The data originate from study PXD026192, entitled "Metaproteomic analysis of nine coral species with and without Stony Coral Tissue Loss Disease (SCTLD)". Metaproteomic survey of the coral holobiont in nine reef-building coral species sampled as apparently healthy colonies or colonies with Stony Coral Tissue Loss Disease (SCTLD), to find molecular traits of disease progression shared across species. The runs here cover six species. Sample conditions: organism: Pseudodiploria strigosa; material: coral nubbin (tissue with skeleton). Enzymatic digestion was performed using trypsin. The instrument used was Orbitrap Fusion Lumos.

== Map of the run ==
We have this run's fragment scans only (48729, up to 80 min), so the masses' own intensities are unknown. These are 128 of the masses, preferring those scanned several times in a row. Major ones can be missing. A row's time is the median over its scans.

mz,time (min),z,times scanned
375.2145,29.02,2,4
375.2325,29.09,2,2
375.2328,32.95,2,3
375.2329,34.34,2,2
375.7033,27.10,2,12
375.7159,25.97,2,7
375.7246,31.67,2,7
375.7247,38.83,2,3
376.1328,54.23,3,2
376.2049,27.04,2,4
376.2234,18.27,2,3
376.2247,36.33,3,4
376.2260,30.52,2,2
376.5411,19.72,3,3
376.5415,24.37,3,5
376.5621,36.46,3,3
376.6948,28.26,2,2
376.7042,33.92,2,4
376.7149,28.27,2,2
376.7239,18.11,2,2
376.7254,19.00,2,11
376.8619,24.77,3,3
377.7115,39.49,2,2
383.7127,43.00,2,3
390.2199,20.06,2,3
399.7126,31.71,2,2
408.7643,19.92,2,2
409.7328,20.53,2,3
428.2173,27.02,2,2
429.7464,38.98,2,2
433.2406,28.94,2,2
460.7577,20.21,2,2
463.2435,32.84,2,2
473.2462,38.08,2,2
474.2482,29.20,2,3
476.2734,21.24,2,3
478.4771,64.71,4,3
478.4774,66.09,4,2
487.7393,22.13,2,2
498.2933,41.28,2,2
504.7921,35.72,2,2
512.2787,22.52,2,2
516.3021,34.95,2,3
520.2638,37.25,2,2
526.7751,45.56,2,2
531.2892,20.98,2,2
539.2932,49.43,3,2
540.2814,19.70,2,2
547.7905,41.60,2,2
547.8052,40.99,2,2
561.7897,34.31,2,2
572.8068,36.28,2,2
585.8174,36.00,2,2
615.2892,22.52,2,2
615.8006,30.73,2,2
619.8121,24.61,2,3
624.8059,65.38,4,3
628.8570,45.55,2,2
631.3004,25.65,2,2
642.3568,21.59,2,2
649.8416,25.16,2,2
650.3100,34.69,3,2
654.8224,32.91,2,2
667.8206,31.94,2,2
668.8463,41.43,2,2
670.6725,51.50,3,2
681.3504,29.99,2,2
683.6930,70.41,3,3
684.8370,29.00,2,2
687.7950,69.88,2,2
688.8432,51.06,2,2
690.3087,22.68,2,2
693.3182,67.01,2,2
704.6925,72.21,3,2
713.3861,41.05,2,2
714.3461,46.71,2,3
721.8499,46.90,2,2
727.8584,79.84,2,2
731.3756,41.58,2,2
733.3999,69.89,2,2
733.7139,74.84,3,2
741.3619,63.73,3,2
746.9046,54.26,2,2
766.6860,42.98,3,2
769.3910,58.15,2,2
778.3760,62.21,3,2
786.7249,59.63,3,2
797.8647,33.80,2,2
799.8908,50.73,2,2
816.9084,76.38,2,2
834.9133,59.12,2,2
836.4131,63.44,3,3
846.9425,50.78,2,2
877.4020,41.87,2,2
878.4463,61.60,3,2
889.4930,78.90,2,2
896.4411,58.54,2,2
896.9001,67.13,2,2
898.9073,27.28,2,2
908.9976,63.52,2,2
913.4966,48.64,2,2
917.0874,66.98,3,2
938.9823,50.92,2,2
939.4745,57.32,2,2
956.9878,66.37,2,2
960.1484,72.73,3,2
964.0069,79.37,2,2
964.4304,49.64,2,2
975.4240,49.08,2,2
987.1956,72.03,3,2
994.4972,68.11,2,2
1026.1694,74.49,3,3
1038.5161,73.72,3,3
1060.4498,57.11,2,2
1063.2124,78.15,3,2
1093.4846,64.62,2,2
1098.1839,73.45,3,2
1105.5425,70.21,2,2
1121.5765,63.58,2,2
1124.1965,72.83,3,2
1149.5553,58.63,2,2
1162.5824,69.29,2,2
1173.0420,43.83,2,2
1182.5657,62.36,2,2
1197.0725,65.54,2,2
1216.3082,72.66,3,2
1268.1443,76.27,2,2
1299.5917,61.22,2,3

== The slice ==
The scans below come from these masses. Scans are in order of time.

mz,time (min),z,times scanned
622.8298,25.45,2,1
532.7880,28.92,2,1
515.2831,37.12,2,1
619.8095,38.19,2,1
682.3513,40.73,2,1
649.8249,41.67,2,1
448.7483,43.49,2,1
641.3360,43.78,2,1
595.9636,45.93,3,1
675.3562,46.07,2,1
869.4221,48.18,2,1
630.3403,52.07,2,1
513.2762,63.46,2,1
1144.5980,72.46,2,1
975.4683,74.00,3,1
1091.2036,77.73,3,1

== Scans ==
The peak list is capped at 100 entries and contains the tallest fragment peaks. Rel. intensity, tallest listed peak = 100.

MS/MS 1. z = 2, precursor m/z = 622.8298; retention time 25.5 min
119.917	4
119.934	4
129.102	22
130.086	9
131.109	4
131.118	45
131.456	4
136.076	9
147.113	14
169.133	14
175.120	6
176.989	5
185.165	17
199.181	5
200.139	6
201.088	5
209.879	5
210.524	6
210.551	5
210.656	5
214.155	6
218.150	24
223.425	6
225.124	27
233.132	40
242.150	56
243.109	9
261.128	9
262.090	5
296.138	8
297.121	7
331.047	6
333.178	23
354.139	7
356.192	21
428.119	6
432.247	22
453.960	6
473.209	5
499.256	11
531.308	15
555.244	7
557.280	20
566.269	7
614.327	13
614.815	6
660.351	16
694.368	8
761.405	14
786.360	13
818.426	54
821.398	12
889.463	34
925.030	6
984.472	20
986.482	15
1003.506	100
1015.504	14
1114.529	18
Fragment assignments:
y1: 147.113
y2: 218.150
y3: 333.178
y4: 432.247
y5: 531.308
y6: 660.351
y7: 761.405
y8: 818.426
y9: 889.463
y10: 1003.506
b2: 242.150
b3: 356.192
y1-H2O: 129.102
y1-NH3: 130.086
y2-H2O: 200.139
y10-NH3: 986.482
y11-NH3: 1114.529
y11-H2O^2: 557.280
b2-NH3: 225.124
a2: 214.155
int(QN): 243.109
Rank 1: IQNAGTEVVN[Deamidated]AK
P(correct): 99%

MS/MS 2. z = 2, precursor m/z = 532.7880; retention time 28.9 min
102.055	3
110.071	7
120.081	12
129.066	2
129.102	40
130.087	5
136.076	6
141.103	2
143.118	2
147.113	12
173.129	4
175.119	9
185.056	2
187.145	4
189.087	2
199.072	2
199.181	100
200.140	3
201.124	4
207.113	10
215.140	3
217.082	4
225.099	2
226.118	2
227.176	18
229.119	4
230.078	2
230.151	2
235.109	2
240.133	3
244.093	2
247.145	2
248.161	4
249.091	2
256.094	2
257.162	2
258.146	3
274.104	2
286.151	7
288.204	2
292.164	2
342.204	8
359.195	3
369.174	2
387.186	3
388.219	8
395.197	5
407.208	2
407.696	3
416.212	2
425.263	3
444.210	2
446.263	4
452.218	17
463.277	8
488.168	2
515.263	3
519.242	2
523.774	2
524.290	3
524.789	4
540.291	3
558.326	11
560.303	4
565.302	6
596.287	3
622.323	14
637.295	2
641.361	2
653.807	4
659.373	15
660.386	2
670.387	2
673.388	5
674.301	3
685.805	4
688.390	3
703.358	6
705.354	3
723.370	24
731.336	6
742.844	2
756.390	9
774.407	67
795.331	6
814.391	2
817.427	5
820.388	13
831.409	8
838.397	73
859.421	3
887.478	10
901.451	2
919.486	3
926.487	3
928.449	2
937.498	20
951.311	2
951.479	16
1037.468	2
Fragment assignments:
y1: 147.113
y2: 248.161
y3: 395.197
y4: 452.218
y5: 565.302
y6: 622.323
y7: 723.370
y8: 838.397
y9: 951.479
b2: 227.176
b3: 342.204
b7: 670.387
y1-H2O: 129.102
y1-NH3: 130.087
y2-H2O: 230.151
y4-CH4SO: 388.219
y6-CH4SO: 558.326
y7-CH4SO: 659.373
y7-H2O: 705.354
y8-H2O: 820.388
a2: 199.181
int(DT-CO): 189.087
int(DT-H2O): 199.072
int(ID-CO): 201.124
int(DT): 217.082
int(ID): 229.119
int(M[Oxidation]T): 249.091
int(DTG-H2O): 256.094
int(DTG): 274.104
int(IDTG): 387.186
Rank 1: IIDTGIGM[Oxidation]TK
P(correct): 99%

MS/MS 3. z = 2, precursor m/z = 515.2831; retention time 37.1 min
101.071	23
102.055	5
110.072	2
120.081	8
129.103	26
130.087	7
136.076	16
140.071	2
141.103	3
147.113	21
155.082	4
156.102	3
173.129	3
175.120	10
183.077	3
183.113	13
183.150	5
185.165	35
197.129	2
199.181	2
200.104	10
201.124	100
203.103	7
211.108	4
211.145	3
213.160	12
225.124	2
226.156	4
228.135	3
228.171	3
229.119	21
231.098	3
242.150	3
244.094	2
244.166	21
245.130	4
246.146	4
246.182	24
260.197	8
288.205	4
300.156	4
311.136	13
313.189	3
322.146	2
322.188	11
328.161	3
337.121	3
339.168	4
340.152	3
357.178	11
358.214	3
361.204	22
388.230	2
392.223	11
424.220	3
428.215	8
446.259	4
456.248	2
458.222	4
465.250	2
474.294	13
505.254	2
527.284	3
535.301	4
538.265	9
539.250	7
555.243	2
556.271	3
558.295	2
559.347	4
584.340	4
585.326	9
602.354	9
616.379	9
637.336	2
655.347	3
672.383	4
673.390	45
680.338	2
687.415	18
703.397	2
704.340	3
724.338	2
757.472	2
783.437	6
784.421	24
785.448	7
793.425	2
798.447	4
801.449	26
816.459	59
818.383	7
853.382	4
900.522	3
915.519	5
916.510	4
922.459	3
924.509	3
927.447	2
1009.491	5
Fragment assignments:
y1: 147.113
y2: 246.182
y4: 474.294
y5: 602.354
y6: 673.390
y7: 801.449
b2: 229.119
b3: 357.178
b4: 428.215
b5: 556.271
y1-H2O: 129.103
y1-NH3: 130.087
y2-H2O: 228.171
y5-H2O: 584.340
y5-NH3: 585.326
y7-H2O: 783.437
y7-NH3: 784.421
y7-H2O^2: 392.223
b2-H2O: 211.108
b3-H2O: 339.168
b3-NH3: 340.152
b5-H2O: 538.265
b5-NH3: 539.250
a2: 201.124
int(QA): 200.104
int(LQ): 242.150
int(LQA): 313.189
int(QAQ): 328.161
int(QLDV): 456.248
Imm-Q: 101.071
Rank 1: DLQAQLDVK
P(correct): 99%

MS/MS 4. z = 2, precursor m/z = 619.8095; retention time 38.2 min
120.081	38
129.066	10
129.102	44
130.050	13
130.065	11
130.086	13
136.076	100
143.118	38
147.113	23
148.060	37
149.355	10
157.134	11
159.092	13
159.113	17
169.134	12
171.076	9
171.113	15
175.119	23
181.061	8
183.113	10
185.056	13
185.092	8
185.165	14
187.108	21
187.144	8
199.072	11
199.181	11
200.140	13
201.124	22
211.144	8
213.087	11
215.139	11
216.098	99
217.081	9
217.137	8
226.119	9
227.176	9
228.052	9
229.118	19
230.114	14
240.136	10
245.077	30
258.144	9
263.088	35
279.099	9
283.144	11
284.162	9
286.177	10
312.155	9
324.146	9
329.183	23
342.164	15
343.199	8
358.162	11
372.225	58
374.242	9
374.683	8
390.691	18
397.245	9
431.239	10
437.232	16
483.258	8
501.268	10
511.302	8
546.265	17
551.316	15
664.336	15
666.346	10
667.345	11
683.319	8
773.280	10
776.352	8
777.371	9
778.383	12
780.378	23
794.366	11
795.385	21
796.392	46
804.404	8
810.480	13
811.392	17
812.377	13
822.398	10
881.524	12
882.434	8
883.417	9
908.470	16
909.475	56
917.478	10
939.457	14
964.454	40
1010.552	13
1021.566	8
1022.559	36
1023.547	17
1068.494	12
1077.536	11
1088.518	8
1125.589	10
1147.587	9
Fragment assignments:
y1: 147.113
y4: 372.225
y5: 501.268
y6: 664.336
y7: 811.392
y8: 882.434
y9: 939.457
y10: 1068.494
b2: 171.113
b9: 964.454
y1-H2O: 129.102
y1-NH3: 130.086
y2-H2O: 200.140
y2-NH3: 201.124
y3-NH3: 258.144
y5-H2O: 483.258
y7-NH3: 794.366
a2: 143.118
int(PGA): 226.119
Imm-F: 120.081
Imm-Y: 136.076
Rank 1: GIEGAFYEPGAK
P(correct): 99%

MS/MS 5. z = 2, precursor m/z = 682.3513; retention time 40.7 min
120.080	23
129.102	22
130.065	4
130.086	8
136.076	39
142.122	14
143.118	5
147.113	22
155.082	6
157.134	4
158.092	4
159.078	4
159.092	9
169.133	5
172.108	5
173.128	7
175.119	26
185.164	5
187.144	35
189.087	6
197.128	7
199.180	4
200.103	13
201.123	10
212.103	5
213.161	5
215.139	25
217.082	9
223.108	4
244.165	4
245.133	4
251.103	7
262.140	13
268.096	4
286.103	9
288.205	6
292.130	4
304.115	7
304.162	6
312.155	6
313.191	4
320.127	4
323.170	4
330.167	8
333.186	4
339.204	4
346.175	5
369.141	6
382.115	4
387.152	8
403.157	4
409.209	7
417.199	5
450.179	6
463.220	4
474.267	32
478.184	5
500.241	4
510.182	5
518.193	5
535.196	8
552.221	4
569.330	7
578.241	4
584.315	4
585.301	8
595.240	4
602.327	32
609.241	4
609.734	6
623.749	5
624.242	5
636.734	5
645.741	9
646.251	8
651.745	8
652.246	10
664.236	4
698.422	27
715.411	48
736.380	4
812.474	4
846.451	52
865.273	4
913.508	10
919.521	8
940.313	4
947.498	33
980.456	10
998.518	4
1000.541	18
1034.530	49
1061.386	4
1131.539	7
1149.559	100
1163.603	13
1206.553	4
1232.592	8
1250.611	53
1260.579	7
Fragment assignments:
y1: 175.119
y2: 304.162
y4: 474.267
y5: 602.327
y6: 715.411
y7: 846.451
y8: 947.498
y9: 1034.530
y10: 1149.559
y11: 1250.611
b2: 215.139
b3: 330.167
b4: 417.199
y1-NH3: 158.092
y5-H2O: 584.315
y5-NH3: 585.301
y10-H2O: 1131.539
y11-H2O: 1232.592
b2-H2O: 197.128
b3-H2O: 312.155
b5-H2O: 500.241
a2: 187.144
int(QA-CO): 172.108
int(ST): 189.087
int(QA): 200.103
int(TD): 217.082
int(ML): 245.133
int(TDS-H2O): 286.103
int(TDS): 304.115
int(STM): 320.127
Rank 1: ITDSTMLQAVER
P(correct): 99%

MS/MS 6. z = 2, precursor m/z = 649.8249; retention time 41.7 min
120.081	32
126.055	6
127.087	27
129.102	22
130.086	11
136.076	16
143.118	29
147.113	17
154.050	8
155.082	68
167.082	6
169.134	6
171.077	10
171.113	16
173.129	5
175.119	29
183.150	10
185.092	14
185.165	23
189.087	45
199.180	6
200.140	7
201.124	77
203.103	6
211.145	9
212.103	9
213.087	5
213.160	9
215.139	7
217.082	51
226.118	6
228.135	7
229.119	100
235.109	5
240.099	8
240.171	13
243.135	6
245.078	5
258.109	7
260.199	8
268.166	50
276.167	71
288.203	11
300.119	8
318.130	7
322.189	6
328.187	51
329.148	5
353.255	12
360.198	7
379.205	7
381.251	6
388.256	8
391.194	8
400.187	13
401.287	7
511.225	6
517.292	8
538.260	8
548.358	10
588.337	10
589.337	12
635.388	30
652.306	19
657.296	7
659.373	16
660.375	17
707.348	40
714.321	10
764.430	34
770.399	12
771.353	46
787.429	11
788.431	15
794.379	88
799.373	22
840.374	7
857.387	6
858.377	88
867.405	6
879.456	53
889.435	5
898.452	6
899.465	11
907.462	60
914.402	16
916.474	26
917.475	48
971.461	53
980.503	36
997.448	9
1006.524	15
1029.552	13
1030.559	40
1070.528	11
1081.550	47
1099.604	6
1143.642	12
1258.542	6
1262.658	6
Fragment assignments:
y1: 175.119
y2: 322.189
y5: 657.296
y6: 714.321
y7: 771.353
y8: 858.377
y9: 971.461
y10: 1070.528
b2: 229.119
b3: 328.187
y7-CH4SO: 707.348
y8-CH4SO: 794.379
y8-H2O: 840.374
y9-CH4SO: 907.462
a2: 201.124
Imm-F: 120.081
Rank 1: N[Deamidated]IVLSGGSTM[Oxidation]FR
P(correct): 98%

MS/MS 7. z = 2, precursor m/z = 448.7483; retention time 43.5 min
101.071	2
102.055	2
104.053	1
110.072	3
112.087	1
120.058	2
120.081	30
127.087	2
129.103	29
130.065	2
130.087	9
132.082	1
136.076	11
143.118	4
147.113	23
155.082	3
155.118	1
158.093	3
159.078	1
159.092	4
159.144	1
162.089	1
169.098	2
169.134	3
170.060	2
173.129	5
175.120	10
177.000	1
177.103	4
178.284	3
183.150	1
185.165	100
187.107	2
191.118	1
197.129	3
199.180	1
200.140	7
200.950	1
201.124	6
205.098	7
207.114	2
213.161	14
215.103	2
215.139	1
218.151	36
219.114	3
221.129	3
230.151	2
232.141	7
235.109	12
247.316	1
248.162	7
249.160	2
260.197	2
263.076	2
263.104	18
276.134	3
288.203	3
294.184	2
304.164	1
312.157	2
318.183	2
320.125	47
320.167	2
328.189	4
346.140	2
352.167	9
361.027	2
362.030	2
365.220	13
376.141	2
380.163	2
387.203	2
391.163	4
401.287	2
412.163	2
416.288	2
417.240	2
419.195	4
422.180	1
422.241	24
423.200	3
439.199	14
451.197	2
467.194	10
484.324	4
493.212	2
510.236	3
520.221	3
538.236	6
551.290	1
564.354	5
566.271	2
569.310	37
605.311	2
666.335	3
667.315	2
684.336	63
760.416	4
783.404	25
Fragment assignments:
y1: 147.113
y2: 218.151
y3: 365.220
y4: 422.241
y5: 569.310
y6: 684.336
y7: 783.404
b2: 213.161
b3: 328.189
y1-H2O: 129.103
y1-NH3: 130.087
y2-H2O: 200.140
y2-NH3: 201.124
y6-NH3: 667.315
a2: 185.165
int(FG-CO): 177.103
int(VD-CO): 187.107
int(FA-CO): 191.118
int(FG): 205.098
int(VD): 215.103
int(FA): 219.114
int(DF-CO): 235.109
int(DF): 263.104
int(GFA): 276.134
int(DFG): 320.125
int(FGF): 352.167
int(VDFG): 419.195
int(DFGF): 467.194
Imm-F: 120.081
Rank 1: IVDFGFAK
P(correct): 50%
Other contenders: LVDFGFAK (50%)

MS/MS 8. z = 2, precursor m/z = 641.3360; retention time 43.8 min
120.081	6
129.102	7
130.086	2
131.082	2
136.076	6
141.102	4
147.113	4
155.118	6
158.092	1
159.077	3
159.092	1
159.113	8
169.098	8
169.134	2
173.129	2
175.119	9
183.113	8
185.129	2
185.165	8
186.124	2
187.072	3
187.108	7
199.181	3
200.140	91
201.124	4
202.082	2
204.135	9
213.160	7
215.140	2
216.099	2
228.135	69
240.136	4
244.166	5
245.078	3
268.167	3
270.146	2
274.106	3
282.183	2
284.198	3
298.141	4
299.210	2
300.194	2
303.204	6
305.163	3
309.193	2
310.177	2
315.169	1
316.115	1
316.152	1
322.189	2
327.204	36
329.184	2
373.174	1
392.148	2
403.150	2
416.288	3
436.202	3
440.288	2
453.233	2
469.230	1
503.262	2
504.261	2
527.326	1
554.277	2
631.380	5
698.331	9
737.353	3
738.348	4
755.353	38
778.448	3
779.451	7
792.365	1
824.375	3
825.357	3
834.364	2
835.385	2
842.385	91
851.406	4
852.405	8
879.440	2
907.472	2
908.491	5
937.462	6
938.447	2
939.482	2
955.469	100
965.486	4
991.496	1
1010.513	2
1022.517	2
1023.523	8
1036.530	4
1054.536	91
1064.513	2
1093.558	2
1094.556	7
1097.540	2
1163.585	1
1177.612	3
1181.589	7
Fragment assignments:
y1: 175.119
y2: 322.189
y3: 453.233
y4: 554.277
y6: 698.331
y7: 755.353
y8: 842.385
y9: 955.469
y10: 1054.536
b2: 228.135
b3: 327.204
b4: 440.288
y1-NH3: 158.092
y2-NH3: 305.163
y3-NH3: 436.202
y8-H2O: 824.375
y8-NH3: 825.357
y9-H2O: 937.462
y9-NH3: 938.447
y9-H2O^2: 469.230
y10-H2O: 1036.530
b3-H2O: 309.193
b3-NH3: 310.177
a2: 200.140
a3: 299.210
int(LS-CO): 173.129
int(LS-H2O): 183.113
int(IV-CO): 185.165
int(LS): 201.124
int(SGG): 202.082
int(IV): 213.160
int(VLS-H2O): 282.183
int(VLS): 300.194
int(LSGG): 315.169
Imm-F: 120.081
Rank 1: NIVLSGGSTMFR
P(correct): 99%

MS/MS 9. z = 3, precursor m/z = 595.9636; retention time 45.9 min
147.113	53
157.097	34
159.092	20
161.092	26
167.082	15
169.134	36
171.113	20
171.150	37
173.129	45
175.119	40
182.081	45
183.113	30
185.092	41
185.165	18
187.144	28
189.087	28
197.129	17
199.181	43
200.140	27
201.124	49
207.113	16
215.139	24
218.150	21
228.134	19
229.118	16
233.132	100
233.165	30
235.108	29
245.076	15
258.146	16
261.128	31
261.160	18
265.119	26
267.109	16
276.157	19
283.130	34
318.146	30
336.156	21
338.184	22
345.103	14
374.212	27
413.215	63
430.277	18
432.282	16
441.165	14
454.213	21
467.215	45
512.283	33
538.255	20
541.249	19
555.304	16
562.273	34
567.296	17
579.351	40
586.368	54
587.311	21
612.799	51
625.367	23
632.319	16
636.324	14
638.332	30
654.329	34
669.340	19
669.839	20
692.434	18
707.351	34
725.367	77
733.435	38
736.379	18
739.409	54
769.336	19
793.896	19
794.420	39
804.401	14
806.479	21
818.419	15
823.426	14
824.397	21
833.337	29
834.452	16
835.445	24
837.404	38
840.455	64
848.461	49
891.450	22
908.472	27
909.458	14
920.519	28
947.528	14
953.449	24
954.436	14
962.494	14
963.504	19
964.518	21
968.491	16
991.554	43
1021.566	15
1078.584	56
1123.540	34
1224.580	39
Fragment assignments:
y1: 147.113
y2: 276.157
y3: 413.215
y3^2: 207.113
y4: 512.283
y5: 625.367
y6: 739.409
y7: 840.455
b2: 261.128
b3: 374.212
b8: 833.337
y2-H2O: 258.146
y7-NH3: 823.426
b2-CH4SO: 197.129
b8-CH4SO: 769.336
a2: 233.132
Rank 1: M[Oxidation]ILDDGGDLTNLVHEK
P(correct): 99%

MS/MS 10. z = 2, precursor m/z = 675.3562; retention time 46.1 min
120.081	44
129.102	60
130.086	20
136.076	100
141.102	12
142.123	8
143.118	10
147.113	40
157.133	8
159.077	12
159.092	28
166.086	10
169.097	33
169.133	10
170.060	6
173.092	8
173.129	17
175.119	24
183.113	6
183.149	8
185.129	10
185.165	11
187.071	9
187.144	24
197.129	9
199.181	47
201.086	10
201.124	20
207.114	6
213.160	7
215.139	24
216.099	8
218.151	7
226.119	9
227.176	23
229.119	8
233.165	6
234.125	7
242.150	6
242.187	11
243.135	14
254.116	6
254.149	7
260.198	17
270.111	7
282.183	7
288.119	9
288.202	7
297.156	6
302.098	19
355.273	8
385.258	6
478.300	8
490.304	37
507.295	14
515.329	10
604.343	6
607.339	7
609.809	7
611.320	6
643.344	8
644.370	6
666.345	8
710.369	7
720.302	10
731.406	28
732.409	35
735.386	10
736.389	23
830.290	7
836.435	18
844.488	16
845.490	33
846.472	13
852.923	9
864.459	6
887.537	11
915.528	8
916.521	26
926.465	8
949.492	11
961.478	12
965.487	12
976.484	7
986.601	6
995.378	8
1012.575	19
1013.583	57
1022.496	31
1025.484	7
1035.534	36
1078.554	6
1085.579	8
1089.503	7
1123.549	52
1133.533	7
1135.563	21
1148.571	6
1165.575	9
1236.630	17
Fragment assignments:
y1: 147.113
y2: 260.198
y4: 478.300
y5: 607.339
y6: 736.389
y8: 949.492
y9: 1078.554
y10: 1135.563
y11: 1236.630
b2: 215.139
y1-H2O: 129.102
y1-NH3: 130.086
y2-H2O: 242.187
y11-H2O^2: 609.809
b2-H2O: 197.129
b3-H2O: 254.149
a2: 187.144
p-H2O^2: 666.345
Imm-F: 120.081
Rank 1: LTGENVEEAFLK
P(correct): 99%

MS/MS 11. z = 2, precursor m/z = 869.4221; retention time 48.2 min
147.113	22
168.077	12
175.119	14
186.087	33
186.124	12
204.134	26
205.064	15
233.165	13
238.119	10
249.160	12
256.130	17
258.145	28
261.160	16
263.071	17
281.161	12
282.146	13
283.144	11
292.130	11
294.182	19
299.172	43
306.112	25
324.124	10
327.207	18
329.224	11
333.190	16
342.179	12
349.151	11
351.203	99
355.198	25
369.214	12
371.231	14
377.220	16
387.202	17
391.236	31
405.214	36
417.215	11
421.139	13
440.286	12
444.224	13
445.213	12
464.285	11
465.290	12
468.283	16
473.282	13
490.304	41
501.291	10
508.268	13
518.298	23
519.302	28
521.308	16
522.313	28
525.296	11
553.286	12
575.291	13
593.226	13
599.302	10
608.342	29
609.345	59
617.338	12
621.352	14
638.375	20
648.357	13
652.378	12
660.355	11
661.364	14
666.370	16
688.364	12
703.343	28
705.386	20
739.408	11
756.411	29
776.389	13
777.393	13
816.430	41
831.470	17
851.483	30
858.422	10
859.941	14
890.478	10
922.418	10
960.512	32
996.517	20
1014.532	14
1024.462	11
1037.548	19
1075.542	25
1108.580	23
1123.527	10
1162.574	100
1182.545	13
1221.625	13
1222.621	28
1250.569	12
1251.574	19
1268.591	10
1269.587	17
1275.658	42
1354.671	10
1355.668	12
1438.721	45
Fragment assignments:
y3: 324.124
y9: 922.418
b4: 369.214
b5: 468.283
b6: 525.296
b7: 688.364
b8: 816.430
b10: 1014.532
y3-H2O: 306.112
y4-H2O: 421.139
y6-H2O: 593.226
y9-CH4SO: 858.422
b4-H2O: 351.203
b10-H2O: 996.517
a5: 440.286
Rank 1: IPSAVGYQPTLATDM[Oxidation]GT
P(correct): 85%

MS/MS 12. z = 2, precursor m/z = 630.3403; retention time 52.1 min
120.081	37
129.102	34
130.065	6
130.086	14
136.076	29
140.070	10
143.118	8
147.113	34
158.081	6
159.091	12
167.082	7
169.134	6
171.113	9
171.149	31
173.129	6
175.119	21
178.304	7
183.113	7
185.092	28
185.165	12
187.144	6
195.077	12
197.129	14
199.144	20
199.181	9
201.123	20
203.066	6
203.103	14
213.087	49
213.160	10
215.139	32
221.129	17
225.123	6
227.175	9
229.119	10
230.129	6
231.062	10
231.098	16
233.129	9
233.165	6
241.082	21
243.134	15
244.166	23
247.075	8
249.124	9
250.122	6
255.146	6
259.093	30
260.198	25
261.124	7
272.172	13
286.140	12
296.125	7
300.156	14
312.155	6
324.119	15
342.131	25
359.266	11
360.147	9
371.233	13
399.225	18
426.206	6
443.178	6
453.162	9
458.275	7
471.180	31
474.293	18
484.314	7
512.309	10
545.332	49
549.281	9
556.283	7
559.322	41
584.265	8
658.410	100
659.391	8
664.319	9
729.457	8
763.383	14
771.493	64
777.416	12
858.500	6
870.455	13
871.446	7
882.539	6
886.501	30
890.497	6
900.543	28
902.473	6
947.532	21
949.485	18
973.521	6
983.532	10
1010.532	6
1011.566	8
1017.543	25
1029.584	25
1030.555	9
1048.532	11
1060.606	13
Fragment assignments:
y1: 147.113
y2: 260.198
y3: 359.266
y4: 474.293
y5: 545.332
y6: 658.410
y7: 771.493
y8: 900.543
y9: 1029.584
b2: 231.098
y1-H2O: 129.102
y1-NH3: 130.086
y8-H2O: 882.539
y9-H2O: 1011.566
b2-H2O: 213.087
b3-H2O: 342.131
a2: 203.103
int(ADV): 286.140
int(IAD): 300.156
int(IADV): 399.225
Rank 1: ETEEIIADVLK
P(correct): 50%
Other contenders: ETEEILADVLK (50%)

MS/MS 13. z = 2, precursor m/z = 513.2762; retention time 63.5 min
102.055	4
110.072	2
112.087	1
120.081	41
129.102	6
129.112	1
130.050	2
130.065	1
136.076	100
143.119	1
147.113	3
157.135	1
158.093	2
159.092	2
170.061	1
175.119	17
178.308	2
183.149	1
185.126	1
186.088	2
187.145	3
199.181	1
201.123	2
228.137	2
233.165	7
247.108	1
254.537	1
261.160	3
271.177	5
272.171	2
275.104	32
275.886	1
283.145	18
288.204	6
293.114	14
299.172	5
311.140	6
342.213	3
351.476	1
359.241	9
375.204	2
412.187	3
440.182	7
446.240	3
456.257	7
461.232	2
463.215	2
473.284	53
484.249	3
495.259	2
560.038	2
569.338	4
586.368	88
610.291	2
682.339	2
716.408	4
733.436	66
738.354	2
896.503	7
Fragment assignments:
y1: 175.119
y2: 288.204
y3: 359.241
y5: 586.368
y6: 733.436
y7: 896.503
b2: 293.114
b3: 440.182
b6: 738.354
y1-NH3: 158.093
y2-NH3: 271.177
y3-NH3: 342.213
y5-NH3: 569.338
y6-NH3: 716.408
b2-H2O: 275.104
a1: 102.055
a3: 412.187
int(VQ): 228.137
int(YF-CO): 283.145
int(VQA): 299.172
int(YF): 311.140
int(FVQ): 375.204
int(FVQA): 446.240
Imm-R-NH3: 112.087
Imm-F: 120.081
Imm-R: 129.112
Imm-Y: 136.076
Rank 1: EYFVQALR
P(correct): 99%

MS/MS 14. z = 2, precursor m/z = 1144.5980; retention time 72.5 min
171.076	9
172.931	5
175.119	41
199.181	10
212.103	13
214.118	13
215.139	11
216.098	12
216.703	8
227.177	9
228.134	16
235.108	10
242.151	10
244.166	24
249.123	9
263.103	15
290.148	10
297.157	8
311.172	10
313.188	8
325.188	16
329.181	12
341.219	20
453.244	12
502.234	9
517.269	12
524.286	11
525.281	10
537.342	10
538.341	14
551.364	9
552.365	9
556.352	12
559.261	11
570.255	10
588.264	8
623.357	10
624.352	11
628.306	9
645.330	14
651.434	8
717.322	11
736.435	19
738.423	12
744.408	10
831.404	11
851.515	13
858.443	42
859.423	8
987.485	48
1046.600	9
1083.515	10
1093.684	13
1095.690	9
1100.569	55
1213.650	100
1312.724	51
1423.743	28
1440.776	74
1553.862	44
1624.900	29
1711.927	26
Fragment assignments:
y1: 175.119
y5: 645.330
y8: 987.485
y9: 1100.569
y10: 1213.650
y11: 1312.724
y12: 1440.776
y13: 1553.862
y14: 1624.900
y15: 1711.927
b2: 263.103
y5-NH3: 628.306
y12-NH3: 1423.743
b7-H2O: 717.322
a2: 235.108
int(LI-CO): 199.181
int(VN): 214.118
int(NT): 216.098
int(LI): 227.177
int(QV): 228.134
int(IQ): 242.151
int(AIQ): 313.188
int(IQV): 341.219
Rank 1: FDVNTSAIQVLIDQVNNLER
P(correct): 99%

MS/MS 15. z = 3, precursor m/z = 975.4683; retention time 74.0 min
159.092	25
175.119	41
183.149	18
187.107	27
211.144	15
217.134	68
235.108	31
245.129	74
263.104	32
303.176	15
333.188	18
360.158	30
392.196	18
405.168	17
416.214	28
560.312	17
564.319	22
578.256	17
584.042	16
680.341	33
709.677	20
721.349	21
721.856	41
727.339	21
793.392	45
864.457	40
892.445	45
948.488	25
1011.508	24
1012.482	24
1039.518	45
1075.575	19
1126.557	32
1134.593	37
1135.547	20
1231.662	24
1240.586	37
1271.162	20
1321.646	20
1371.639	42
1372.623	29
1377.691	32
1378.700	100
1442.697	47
Fragment assignments:
y1: 175.119
y4: 564.319
y6: 793.392
y7: 892.445
y8: 1039.518
y9: 1126.557
y10: 1240.586
y11: 1371.639
b5: 578.256
b7-NH3^2: 360.158
Rank 1: Q[Deamidated]VHPDTGISSKAMSIMNSFVNDIFER
P(correct): 45%
Other contenders: QVHPDTGISSKAMSIMNSFVNDIFER via the M+1 peak (40%)

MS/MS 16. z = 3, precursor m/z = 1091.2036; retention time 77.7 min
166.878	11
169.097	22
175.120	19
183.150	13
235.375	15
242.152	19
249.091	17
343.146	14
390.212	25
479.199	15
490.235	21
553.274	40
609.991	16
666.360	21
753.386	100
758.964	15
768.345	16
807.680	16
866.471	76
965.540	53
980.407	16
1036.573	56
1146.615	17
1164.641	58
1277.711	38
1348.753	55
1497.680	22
Fragment assignments:
y1: 175.120
y4: 390.212
y5: 553.274
y6: 666.360
y7: 753.386
y8: 866.471
y9: 965.540
y10: 1036.573
y11: 1164.641
y12: 1277.711
y13: 1348.753
b2: 249.091
b4: 490.235
b6: 768.345
y11-H2O: 1146.615
b8-H2O: 980.407
int(PA): 169.097
int(QI): 242.152
int(PAM[Oxidation]Y): 479.199
Rank 1: M[Oxidation]TQIMFETFNSPAM[Oxidation]YVAIQAVLSLYASGR
P(correct): 70%
Other contenders: MTQIM[Oxidation]FETFNSPAM[Oxidation]YVAIQAVLSLYASGR (20%); M[Oxidation]TQIM[Oxidation]FETFNSPAMYVAIQAVLSLYASGR (5%)

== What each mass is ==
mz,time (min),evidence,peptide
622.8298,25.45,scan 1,IQNAGTEVVN[Deamidated]AK
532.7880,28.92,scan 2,IIDTGIGM[Oxidation]TK
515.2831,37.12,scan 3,DLQAQLDVK
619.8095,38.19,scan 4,GIEGAFYEPGAK
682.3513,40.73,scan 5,ITDSTMLQAVER
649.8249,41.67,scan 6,N[Deamidated]IVLSGGSTM[Oxidation]FR
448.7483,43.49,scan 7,IVDFGFAK (I or L uncertain)
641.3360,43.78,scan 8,NIVLSGGSTMFR
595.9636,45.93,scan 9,M[Oxidation]ILDDGGDLTNLVHEK
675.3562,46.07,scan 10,LTGENVEEAFLK
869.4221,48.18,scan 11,IPSAVGYQPTLATDM[Oxidation]GT
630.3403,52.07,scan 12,ETEEIIADVLK (I or L uncertain)
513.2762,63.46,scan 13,EYFVQALR
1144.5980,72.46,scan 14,FDVNTSAIQVLIDQVNNLER
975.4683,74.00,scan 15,Q[Deamidated]VHPDTGISSKAMSIMNSFVNDIFER (uncertain)
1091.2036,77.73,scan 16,M[Oxidation]TQIMFETFNSPAM[Oxidation]YVAIQAVLSLYASGR (site uncertain)